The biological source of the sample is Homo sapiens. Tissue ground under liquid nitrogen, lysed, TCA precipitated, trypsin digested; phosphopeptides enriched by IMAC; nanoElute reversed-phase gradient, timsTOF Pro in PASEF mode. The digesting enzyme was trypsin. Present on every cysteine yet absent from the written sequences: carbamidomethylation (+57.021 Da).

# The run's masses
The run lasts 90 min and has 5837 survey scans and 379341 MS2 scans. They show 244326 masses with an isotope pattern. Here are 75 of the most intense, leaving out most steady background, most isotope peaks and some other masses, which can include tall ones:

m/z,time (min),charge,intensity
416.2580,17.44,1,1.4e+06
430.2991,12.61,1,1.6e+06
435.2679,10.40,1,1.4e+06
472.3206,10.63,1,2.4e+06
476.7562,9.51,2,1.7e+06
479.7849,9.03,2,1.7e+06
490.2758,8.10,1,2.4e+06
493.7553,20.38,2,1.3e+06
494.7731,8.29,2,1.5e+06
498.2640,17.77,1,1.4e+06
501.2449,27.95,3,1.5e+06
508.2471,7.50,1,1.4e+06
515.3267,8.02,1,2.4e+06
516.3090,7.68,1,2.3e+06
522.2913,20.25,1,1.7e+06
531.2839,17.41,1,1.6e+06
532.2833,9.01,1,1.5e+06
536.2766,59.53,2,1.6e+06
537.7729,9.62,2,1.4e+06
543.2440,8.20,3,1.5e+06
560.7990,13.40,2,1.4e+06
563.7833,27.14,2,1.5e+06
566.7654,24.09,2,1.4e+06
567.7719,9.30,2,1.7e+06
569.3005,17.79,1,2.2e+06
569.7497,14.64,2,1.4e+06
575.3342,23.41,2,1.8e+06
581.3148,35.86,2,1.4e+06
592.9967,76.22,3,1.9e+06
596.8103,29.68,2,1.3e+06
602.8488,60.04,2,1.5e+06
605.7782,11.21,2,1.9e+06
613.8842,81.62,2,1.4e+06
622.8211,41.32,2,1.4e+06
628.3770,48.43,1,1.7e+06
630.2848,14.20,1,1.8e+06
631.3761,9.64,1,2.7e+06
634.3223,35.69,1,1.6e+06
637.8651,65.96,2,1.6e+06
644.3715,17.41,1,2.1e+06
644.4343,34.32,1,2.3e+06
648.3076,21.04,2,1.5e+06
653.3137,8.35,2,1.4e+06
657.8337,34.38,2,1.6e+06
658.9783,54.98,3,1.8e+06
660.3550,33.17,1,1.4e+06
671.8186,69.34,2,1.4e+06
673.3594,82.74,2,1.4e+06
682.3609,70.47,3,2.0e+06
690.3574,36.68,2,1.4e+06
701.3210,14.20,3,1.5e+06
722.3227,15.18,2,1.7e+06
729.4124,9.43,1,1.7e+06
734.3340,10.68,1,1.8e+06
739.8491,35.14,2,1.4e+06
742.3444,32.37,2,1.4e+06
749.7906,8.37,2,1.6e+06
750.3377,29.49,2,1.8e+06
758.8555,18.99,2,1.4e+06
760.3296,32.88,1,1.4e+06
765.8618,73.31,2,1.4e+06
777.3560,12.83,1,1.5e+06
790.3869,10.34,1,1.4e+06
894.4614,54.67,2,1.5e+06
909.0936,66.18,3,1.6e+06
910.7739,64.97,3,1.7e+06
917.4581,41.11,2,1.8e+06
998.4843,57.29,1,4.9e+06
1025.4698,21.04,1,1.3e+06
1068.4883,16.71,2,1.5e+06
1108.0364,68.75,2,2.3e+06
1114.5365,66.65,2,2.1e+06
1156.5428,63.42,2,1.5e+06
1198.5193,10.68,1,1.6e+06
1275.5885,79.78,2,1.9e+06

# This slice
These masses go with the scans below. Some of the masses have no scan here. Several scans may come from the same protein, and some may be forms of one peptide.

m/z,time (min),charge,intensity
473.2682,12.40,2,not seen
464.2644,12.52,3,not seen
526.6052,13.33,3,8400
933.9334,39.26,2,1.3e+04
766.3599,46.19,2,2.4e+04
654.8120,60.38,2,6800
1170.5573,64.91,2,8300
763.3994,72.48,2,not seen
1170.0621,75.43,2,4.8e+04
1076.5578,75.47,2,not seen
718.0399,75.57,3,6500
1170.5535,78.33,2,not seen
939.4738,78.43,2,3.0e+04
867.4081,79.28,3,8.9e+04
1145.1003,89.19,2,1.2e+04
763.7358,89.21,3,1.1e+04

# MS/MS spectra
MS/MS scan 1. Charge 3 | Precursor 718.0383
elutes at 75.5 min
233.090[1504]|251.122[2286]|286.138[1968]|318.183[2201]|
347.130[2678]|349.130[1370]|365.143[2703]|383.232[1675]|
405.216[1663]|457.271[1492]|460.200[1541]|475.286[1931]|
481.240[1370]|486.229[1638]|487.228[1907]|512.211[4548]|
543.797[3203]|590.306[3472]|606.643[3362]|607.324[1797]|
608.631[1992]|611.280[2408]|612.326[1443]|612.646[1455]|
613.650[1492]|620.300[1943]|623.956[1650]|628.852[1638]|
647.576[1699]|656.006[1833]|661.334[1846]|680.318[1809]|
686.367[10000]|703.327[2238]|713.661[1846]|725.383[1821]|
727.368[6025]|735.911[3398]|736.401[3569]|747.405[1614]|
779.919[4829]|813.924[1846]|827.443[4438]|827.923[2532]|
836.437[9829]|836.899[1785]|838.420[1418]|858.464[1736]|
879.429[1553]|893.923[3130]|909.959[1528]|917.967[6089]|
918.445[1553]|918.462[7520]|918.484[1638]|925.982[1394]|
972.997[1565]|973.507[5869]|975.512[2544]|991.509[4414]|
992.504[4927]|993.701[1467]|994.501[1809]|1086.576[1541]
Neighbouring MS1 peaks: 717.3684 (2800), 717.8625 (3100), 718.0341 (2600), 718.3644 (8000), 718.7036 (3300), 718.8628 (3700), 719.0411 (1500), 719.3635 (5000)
Peak identities: y4 475.29; y5 590.31; y6 727.37; y8 973.51; y9 1086.58; y9++ 543.80; y11++ 628.85; y12++ 686.37; y13++ 735.91; y15++ 836.44; y16++ 917.97; y17++ 991.51; y17+++ 661.33; b3 318.18; b4 481.24; y4-H2O 457.27; y7-NH3++ 405.22; y15-H2O++ 827.44; y15-NH3++ 827.92; b18-H2O++ 994.50; internal N(deam)GI 286.14; internal YNS 365.14; internal FYNS 512.21; y16++ M+1 918.46
Top candidate: AVFYNSVN(deam)GIIFVHDLTNK [very strong]

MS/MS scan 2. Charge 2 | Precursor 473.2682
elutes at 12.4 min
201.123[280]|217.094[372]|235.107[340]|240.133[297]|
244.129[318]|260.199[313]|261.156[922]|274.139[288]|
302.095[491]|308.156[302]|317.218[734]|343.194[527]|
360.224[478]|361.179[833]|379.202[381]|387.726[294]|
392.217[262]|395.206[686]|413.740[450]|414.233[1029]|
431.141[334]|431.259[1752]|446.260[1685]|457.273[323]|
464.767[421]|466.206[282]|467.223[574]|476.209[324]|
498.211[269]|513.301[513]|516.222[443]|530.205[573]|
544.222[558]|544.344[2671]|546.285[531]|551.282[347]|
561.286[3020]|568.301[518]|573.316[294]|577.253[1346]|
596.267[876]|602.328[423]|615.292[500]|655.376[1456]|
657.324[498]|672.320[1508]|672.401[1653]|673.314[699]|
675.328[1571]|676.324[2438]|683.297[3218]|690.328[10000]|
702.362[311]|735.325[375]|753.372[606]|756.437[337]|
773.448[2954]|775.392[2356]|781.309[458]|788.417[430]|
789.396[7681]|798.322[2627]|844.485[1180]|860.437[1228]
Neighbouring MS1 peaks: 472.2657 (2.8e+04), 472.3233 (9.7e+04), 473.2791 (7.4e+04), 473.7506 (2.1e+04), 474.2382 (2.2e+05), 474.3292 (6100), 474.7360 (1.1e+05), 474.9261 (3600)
Peak identities: y2 261.16; y3 360.22; y4 431.26; y5 544.34; y6 672.40; y7 773.45; y8 844.49; b3 274.14; y2-NH3 244.13; y3-NH3 343.19; y4-NH3 414.23; y6-NH3 655.38; y8-H2O++ 413.74
Top candidate: TATQLAVNK [very strong]
Apparently also in the isolation window: SAVEDEGLK, 2+, precursor 474.23. Ions: y3 317.22; y4 446.26; y5 561.29; y6 690.33; y7 789.40; y8 860.44

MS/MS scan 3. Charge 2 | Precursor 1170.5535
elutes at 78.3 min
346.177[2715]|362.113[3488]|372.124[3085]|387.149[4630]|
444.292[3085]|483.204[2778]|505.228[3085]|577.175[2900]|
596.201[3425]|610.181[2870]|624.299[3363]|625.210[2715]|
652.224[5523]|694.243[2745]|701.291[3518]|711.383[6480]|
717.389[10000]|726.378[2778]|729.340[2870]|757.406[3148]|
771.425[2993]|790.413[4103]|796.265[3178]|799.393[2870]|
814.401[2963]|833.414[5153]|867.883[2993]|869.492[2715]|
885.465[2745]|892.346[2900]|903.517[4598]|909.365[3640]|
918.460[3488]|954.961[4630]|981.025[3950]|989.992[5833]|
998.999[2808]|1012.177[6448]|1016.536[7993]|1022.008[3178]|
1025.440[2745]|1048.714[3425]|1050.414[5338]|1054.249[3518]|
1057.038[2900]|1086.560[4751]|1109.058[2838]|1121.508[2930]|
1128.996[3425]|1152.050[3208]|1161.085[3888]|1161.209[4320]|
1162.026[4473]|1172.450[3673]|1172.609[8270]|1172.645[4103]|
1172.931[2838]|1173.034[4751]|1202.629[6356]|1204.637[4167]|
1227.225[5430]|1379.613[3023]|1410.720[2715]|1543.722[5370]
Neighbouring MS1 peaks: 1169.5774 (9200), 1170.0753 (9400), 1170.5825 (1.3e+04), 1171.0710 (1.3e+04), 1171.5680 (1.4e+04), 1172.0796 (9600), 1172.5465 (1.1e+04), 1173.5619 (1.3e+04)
Peak identities: y4 444.29; y7 717.39; y10 1016.54; y12 1202.63; b6 652.22; b9 909.37; prec-NH3++ 1162.03
Top candidate: TMMACGGSIQTSVN(deam)ALSADVLGR [moderate]

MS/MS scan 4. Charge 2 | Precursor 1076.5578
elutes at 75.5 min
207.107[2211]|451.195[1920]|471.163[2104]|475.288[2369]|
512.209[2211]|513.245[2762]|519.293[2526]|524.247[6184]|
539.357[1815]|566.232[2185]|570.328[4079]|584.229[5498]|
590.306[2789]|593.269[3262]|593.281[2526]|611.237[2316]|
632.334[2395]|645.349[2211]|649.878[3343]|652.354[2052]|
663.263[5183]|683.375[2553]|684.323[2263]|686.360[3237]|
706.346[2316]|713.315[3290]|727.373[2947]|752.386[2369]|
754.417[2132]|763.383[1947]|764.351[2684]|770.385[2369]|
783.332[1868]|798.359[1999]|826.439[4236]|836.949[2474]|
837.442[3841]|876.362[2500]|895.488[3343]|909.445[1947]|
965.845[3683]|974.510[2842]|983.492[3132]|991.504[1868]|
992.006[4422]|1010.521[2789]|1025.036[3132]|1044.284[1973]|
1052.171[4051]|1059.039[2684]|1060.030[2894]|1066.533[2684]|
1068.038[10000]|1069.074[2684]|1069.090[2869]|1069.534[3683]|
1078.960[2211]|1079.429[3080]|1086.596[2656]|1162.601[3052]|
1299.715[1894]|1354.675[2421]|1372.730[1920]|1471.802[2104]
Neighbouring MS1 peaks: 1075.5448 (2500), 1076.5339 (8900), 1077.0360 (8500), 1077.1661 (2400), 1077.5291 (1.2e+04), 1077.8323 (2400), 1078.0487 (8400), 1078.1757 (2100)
Peak identities: y4 475.29; y5 590.31; y6 727.37; y7 826.44; y9 1086.60; y12++ 686.36; y17++ 991.50; b10 1066.53; y16-NH3++ 909.45; b7-H2O 763.38; b7-NH3 764.35; prec-NH3++ 1068.04; internal VFYN 524.25
Top candidate: AVFYNSVN(deam)GIIFVHDLTNK [weak]; AVFYN(deam)SVNGIIFVHDLTNK [very weak]
Positional isomers that this scan does not fully resolve.

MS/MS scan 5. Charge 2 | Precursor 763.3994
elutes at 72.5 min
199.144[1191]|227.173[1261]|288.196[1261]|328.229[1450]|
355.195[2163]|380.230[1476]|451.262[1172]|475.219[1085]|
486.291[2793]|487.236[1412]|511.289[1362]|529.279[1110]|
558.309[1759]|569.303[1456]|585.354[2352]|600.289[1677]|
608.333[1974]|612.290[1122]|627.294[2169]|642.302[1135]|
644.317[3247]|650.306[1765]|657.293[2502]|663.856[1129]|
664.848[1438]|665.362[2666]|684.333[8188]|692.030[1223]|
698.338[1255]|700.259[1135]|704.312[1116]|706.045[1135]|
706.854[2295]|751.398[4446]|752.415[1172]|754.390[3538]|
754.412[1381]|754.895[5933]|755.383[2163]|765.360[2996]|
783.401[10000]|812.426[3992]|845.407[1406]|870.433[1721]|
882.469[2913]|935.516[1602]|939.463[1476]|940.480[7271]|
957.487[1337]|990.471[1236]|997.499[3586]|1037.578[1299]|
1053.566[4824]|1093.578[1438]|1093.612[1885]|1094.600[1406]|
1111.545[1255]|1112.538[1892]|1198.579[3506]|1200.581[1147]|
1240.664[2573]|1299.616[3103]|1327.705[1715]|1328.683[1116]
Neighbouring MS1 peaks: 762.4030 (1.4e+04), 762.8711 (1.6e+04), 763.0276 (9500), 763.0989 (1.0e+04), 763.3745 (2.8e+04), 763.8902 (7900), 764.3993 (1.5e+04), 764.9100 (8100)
Peak identities: y4 569.30; y5 684.33; y6 783.40; y7 882.47; y8 997.50; y9 1111.55; y10 1198.58; y11 1299.62; y11++ 650.31; y12++ 706.85; b2 227.17; b3 328.23; b6 644.32; b9 957.49; y12-NH3++ 698.34; b5-H2O 511.29; b6-NH3 627.29; b9-H2O 939.46; b9-NH3 940.48; prec-H2O++ 754.39; prec-NH3++ 754.90; internal VV 199.14
Top candidate: LLTSNDVVDFFQK [very strong]

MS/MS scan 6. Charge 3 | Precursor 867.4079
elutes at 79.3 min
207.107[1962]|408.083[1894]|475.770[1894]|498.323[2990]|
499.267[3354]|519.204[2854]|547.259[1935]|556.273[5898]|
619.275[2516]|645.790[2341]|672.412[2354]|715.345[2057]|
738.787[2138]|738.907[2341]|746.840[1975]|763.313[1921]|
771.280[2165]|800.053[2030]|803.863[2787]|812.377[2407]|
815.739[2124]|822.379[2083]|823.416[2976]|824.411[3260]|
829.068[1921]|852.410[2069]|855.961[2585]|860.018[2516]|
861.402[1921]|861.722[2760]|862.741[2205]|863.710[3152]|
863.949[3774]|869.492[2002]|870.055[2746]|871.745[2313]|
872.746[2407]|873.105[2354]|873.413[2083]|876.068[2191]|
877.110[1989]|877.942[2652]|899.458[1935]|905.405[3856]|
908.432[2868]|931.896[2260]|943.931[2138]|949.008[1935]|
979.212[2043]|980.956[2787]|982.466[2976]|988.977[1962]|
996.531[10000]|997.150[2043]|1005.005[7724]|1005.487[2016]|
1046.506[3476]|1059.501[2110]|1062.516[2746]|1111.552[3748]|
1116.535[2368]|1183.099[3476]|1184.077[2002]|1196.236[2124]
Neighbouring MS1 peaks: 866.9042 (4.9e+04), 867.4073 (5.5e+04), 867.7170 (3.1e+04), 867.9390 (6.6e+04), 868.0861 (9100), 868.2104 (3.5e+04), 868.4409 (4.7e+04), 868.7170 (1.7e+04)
Peak identities: y6 715.35; y8 899.46; y9 996.53; y10 1111.55; y10++ 556.27; y21+++ 829.07; b7 823.42; b9-NH3++ 547.26; prec-H2O+++ 861.40; prec-NH3+++ 861.72
Top candidate: DMQHLVVWTSEYDPLANNPGWK [weak]

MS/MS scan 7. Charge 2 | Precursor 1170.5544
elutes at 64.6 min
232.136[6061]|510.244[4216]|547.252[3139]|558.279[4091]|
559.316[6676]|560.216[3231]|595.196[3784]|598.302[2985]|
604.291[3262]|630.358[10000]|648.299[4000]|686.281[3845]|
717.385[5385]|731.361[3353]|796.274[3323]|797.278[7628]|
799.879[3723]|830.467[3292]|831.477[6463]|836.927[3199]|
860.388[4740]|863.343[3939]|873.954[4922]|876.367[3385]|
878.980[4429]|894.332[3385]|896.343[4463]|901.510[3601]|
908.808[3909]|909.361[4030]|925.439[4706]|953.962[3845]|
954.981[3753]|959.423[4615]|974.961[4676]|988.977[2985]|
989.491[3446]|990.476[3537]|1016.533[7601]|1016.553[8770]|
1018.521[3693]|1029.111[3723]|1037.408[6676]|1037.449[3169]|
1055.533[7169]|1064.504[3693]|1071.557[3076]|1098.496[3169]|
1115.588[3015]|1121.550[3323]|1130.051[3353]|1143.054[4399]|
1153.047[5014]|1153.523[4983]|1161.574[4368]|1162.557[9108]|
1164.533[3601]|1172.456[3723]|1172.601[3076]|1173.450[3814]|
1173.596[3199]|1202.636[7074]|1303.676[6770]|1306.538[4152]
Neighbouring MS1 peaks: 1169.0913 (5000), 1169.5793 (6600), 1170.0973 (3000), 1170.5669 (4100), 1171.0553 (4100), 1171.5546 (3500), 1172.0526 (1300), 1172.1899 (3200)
Peak identities: y2 232.14; y5 559.32; y6 630.36; y7 717.39; y8 830.47; y9 901.51; y10 1016.53; y11 1115.59; y12 1202.64; y13 1303.68; y20++ 988.98; b5 595.20; b8 796.27; b9 909.36; b10 1037.41; b13-H2O 1306.54
Top candidate: TMMACGGSIQTSVN(deam)ALSADVLGR [very strong]

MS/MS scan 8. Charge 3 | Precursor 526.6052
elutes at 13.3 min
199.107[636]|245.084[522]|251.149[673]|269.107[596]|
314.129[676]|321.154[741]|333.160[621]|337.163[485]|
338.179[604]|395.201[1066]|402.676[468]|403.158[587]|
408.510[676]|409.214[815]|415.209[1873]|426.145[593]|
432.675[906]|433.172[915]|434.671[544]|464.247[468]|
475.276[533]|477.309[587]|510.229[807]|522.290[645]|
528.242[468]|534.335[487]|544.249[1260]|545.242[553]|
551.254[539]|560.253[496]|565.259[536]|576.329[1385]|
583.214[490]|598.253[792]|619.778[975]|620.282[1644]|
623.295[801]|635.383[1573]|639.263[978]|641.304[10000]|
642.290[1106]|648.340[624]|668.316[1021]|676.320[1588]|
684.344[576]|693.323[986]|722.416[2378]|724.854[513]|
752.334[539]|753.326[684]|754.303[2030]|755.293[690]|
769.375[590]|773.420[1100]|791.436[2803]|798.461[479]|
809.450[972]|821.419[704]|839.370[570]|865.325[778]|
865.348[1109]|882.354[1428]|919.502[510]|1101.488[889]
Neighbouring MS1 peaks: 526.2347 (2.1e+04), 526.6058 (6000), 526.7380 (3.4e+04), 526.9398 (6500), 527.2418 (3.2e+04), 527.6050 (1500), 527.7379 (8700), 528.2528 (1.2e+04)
Peak identities: y3 415.21; y4 544.25; y5 641.30; y5++ 321.15; y10 1101.49; y10++ 551.25; y11++ 619.78; y12++ 676.32; b4 477.31; b5 534.34; b6 635.38; b7 722.42; b8 809.45; y5-H2O 623.30; y6-NH3 752.33; y7-NH3 839.37; b8-H2O 791.44; b9-H2O 919.50; internal LH 251.15; internal LHGT 409.21
Top candidate: LILHGTSSQPEHMK [very strong]

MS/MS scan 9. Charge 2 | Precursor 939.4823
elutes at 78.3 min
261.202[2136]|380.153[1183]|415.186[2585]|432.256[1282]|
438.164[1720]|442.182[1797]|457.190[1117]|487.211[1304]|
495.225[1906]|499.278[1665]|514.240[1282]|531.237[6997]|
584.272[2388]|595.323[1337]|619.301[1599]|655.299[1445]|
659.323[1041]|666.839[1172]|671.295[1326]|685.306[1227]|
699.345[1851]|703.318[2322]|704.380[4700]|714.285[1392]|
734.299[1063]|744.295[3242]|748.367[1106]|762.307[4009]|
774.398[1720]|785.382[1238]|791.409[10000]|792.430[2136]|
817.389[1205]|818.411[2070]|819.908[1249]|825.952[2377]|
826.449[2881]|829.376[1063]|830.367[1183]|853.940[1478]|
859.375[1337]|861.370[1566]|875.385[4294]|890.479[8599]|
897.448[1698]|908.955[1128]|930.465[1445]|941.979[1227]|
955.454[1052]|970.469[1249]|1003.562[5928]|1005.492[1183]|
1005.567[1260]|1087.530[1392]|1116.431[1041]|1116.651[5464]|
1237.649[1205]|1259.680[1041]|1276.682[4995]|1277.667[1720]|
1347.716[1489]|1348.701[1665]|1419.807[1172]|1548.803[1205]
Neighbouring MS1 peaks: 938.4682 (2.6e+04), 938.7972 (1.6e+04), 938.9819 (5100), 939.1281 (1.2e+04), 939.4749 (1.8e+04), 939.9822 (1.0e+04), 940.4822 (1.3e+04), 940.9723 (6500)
Peak identities: y6 704.38; y7 791.41; y8 890.48; y9 1003.56; y10 1116.65; y11 1276.68; y12 1347.72; y14++ 774.40; b6 531.24; b8 762.31; b9 875.39; b11 1087.53; b5-H2O 442.18; b7-H2O 584.27; b8-H2O 744.30; b10-H2O 970.47; prec-H2O++ 930.47
Top candidate: TAASEAACLIVSVDETIK [strong]

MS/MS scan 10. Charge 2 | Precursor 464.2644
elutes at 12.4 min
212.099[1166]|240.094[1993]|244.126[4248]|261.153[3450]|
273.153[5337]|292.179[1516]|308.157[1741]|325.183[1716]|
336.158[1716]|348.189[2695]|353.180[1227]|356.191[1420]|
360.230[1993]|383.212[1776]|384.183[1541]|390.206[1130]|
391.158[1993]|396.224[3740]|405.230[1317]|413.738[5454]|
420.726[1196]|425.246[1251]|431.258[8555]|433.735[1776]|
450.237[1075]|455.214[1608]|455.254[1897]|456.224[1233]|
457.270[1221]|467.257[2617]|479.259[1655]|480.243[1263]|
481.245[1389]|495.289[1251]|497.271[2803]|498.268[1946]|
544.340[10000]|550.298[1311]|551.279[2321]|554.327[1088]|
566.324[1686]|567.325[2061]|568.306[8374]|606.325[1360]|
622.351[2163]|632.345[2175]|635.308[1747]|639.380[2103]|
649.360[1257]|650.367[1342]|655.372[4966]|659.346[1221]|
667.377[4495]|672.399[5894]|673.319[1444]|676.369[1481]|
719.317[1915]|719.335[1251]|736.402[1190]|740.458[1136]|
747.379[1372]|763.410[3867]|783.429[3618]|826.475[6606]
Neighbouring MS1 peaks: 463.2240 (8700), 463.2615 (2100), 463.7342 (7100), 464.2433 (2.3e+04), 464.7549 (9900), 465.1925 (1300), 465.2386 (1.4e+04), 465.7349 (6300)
Against scan 2, the neutral mass is about 18.01 Da lighter. Recurring here: that scan's y2, y3, y4, y5 and y6. Shifted by that mass: that scan's y8 to 826.48.
Peak identities: y2 261.15; y3 360.23; y4 431.26; y5 544.34; y6 672.40; y8 826.48; y8++ 413.74; b4 384.18; b5 497.27; b6 568.31; b7 667.38; y2-NH3 244.13; y6-NH3 655.37; y8-NH3++ 405.23; b5-H2O 479.26; b5-NH3 480.24; b6-H2O 550.30; b6-NH3 551.28; b7-H2O 649.36; b8-H2O 763.41; a4 356.19; a7 639.38; prec-H2O++ 455.25; internal T(-h2o)Q 212.10; internal T(-h2o)QL 325.18; internal AT(-h2o)QL 396.22
Top candidate: TAT(-h2o)QLAVNK [moderate]; T(-h2o)ATQLAVNK [very weak]
Positional isomers that this scan does not fully resolve.

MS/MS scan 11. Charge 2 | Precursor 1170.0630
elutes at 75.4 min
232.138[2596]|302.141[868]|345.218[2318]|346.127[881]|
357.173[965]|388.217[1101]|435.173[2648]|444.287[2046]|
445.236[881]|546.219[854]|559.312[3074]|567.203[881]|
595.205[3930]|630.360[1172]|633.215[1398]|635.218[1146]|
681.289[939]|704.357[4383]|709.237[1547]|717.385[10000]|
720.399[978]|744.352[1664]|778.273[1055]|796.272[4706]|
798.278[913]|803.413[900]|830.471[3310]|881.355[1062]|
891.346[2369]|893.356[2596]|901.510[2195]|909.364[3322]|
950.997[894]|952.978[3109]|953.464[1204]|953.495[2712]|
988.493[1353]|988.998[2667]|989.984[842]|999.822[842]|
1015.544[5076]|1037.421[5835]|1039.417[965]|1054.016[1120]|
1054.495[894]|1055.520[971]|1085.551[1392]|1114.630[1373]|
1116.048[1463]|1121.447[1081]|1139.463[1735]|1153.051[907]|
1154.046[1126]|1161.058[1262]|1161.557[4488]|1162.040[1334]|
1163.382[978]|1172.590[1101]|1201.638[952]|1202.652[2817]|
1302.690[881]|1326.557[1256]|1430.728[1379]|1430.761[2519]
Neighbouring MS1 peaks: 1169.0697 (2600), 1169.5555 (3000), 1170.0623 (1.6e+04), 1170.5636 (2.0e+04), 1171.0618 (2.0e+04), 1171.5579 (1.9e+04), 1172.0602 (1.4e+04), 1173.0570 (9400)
Against scan 7, this peptide measures about 0.98 Da lighter. The peaks in common include that scan's b9, b10, y2, y5, y6, y7, y8 and y9. Shifted by that mass, divided by the ion's charge: scan 7's y10 to 1015.54, y11 to 1114.63, y12 to 1201.64, y13 to 1302.69, y20++ to 988.49.
Peak identities: y2 232.14; y3 345.22; y4 444.29; y5 559.31; y6 630.36; y7 717.39; y8 830.47; y9 901.51; y10 1015.54; y11 1114.63; y12 1201.64; y13 1302.69; y14 1430.76; y19++ 952.98; y20++ 988.49; y21++ 1054.02; b4 435.17; b5 595.21; b7 709.24; b8 796.27; b9 909.36; b10 1037.42; b3-H2O 346.13; b8-H2O 778.27; b9-H2O 891.35; b11-NH3 1121.45; a5 567.20; prec-H2O++ 1161.06; prec-NH3++ 1161.56; y20++ M+1 989.00
Top candidate: TMMACGGSIQTSVNALSADVLGR [very strong]

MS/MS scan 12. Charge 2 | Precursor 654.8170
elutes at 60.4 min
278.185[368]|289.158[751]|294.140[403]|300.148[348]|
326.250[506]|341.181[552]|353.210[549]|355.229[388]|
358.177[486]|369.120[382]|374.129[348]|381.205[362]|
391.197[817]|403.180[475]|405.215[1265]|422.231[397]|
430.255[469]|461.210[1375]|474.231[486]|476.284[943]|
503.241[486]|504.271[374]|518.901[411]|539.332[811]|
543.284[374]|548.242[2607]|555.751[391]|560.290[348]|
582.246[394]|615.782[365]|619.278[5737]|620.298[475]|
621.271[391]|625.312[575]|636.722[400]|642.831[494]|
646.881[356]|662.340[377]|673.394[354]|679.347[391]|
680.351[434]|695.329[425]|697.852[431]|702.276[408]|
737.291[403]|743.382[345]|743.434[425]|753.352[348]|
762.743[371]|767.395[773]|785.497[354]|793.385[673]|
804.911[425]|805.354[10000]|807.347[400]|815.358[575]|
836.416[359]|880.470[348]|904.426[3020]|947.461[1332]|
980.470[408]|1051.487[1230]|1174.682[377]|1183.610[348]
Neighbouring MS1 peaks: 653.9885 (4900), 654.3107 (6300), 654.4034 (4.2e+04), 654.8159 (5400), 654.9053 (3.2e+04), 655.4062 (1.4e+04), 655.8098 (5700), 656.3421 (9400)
Peak identities: y3 289.16; y5 461.21; y6 548.24; y7 619.28; y8 805.35; y8++ 403.18; y9 904.43; y10 1051.49; b4 405.22; b7-H2O 743.38
Top candidate: GSIFVWASGN(deam)GGR [strong]

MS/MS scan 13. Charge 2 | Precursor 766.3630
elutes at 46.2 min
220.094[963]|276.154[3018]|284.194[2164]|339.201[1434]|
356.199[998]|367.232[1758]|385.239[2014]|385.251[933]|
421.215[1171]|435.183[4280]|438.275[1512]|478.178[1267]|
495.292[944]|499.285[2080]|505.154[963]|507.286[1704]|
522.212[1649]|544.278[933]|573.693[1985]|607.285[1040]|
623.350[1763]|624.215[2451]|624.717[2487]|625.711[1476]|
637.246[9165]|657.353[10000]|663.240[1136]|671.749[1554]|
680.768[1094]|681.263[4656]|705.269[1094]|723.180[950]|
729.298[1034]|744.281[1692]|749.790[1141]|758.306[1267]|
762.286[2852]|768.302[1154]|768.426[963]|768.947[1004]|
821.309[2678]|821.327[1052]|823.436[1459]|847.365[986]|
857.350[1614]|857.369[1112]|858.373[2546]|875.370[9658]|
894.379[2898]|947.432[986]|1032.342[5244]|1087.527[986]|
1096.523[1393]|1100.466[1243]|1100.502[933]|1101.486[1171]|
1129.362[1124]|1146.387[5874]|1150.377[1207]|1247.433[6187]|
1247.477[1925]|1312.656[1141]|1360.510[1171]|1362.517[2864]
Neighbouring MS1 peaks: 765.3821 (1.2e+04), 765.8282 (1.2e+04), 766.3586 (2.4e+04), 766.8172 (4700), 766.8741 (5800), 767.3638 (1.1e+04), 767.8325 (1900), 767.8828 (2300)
Peak identities: y2 220.09; y6 657.35; b7 705.27; b8 762.29; b9 875.37; b11 1100.50; b13 1312.66; b8-H2O 744.28; b9-H2O 857.37; internal IPQ 339.20
Top candidate: EGTDSSQGIPQLVSN [moderate]

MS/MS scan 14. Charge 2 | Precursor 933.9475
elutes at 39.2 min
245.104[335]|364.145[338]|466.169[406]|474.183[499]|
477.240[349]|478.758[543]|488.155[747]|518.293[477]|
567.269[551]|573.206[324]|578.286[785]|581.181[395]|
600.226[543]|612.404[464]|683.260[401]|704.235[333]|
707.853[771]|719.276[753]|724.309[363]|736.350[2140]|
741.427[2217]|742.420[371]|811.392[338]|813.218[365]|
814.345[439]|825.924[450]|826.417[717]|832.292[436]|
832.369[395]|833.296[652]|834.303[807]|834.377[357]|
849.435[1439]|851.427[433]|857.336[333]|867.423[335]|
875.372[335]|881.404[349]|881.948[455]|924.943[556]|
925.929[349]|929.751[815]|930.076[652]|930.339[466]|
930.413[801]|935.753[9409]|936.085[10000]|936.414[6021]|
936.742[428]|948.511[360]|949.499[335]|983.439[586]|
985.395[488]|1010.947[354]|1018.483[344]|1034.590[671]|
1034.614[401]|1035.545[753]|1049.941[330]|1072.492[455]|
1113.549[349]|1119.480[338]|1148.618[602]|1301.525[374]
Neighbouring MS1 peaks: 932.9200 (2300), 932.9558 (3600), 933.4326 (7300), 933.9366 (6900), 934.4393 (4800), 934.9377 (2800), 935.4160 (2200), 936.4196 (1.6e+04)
Peak identities: y5 477.24; y6 578.29; y8 736.35; y9 849.44; y10 948.51; y11 1035.55; y12 1148.62; y17++ 825.92; b4 474.18; b7 719.28; b8 832.37; b10 1018.48; b6-H2O 600.23; b8-H2O 814.35; b11-H2O 1113.55; prec-H2O++ 924.94
Top candidate: SEQEGSTLSVISATSSAGR [very strong]

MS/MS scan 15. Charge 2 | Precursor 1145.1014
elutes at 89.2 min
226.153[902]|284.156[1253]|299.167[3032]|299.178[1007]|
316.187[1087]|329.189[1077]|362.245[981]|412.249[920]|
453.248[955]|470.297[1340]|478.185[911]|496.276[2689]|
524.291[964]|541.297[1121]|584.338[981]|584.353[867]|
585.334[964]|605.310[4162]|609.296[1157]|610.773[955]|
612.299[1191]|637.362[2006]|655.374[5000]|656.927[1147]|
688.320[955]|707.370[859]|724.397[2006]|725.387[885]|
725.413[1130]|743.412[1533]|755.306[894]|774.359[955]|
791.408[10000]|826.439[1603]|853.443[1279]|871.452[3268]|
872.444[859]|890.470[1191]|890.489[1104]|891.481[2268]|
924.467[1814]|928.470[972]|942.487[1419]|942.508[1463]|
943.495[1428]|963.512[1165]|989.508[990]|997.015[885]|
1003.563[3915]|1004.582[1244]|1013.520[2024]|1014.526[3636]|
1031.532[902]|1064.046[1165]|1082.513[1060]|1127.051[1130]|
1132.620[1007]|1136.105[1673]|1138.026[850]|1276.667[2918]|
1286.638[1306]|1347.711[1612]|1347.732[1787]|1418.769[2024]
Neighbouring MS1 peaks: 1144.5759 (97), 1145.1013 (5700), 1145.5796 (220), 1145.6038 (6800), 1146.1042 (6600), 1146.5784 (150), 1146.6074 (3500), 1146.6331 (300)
Compared with scan 9, the neutral mass is about 411.24 Da heavier. The peaks in common include that scan's y7, y8, y9, y11 and y12. Shifted by that mass: that scan's b6 to 942.49 (b10 here), b9 to 1286.64 (b13 here).
Peak identities: y5 605.31; y7 791.41; y8 890.49; y9 1003.56; y11 1276.67; y12 1347.71; y13 1418.77; y16++ 853.44; y20++ 1031.53; b3 299.17; b4 412.25; b6 584.34; b7 655.37; b9 871.45; b10 942.49; b11 1013.52; b13 1286.64; b5-NH3 496.28; b7-H2O 637.36; b8-H2O 724.40; b8-NH3 725.39; b10-H2O 924.47; prec-H2O++ 1136.11; b10 M+1 943.50
Top candidate: INALTAASEAACLIVSVDETIK [very strong]

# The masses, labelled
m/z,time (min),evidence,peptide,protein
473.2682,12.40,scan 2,TATQLAVNK,CCT7
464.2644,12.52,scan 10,TAT(-h2o)QLAVNK (site uncertain),CCT7
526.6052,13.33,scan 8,LILHGTSSQPEHMK,PCSK1
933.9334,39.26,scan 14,SEQEGSTLSVISATSSAGR,AP5Z1
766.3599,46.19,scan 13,EGTDSSQGIPQLVSN (uncertain),"CCT7, if the peptide is right"
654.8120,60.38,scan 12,GSIFVWASGN(deam)GGR,PCSK1 (or a close relative)
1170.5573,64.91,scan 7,TMMACGGSIQTSVN(deam)ALSADVLGR,CCT7
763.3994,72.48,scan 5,LLTSNDVVDFFQK,KMO
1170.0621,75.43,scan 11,TMMACGGSIQTSVNALSADVLGR,CCT7
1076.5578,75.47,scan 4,AVFYNSVN(deam)GIIFVHDLTNK (only a guess),"RABL3, if the peptide is right"
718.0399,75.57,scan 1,AVFYNSVN(deam)GIIFVHDLTNK,RABL3
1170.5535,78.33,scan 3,TMMACGGSIQTSVN(deam)ALSADVLGR (uncertain),"CCT7, if the peptide is right"
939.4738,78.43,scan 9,TAASEAACLIVSVDETIK,CCT7
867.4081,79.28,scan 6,DMQHLVVWTSEYDPLANNPGWK (uncertain),"PCSK1, if the peptide is right"
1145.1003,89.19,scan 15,INALTAASEAACLIVSVDETIK,CCT7
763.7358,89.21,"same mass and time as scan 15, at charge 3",INALTAASEAACLIVSVDETIK,CCT7

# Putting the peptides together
- Scans 2, 7, 9, 10, 11 and 15: 4 peptides of T-complex protein 1 subunit eta (CCT7, Q99832). These scans cover residues 127-135, 322-344 and 500-521 of its 543 residues. Scans 3 and 13 may belong here too.
- Scans 8 and 12: 2 peptides of Neuroendocrine convertase 1 (PCSK1, P29120). These scans cover residues 300-312 and 589-602 of its 753 residues. 1 of the peptides could also come from a close relative. Scan 6 may belong here too.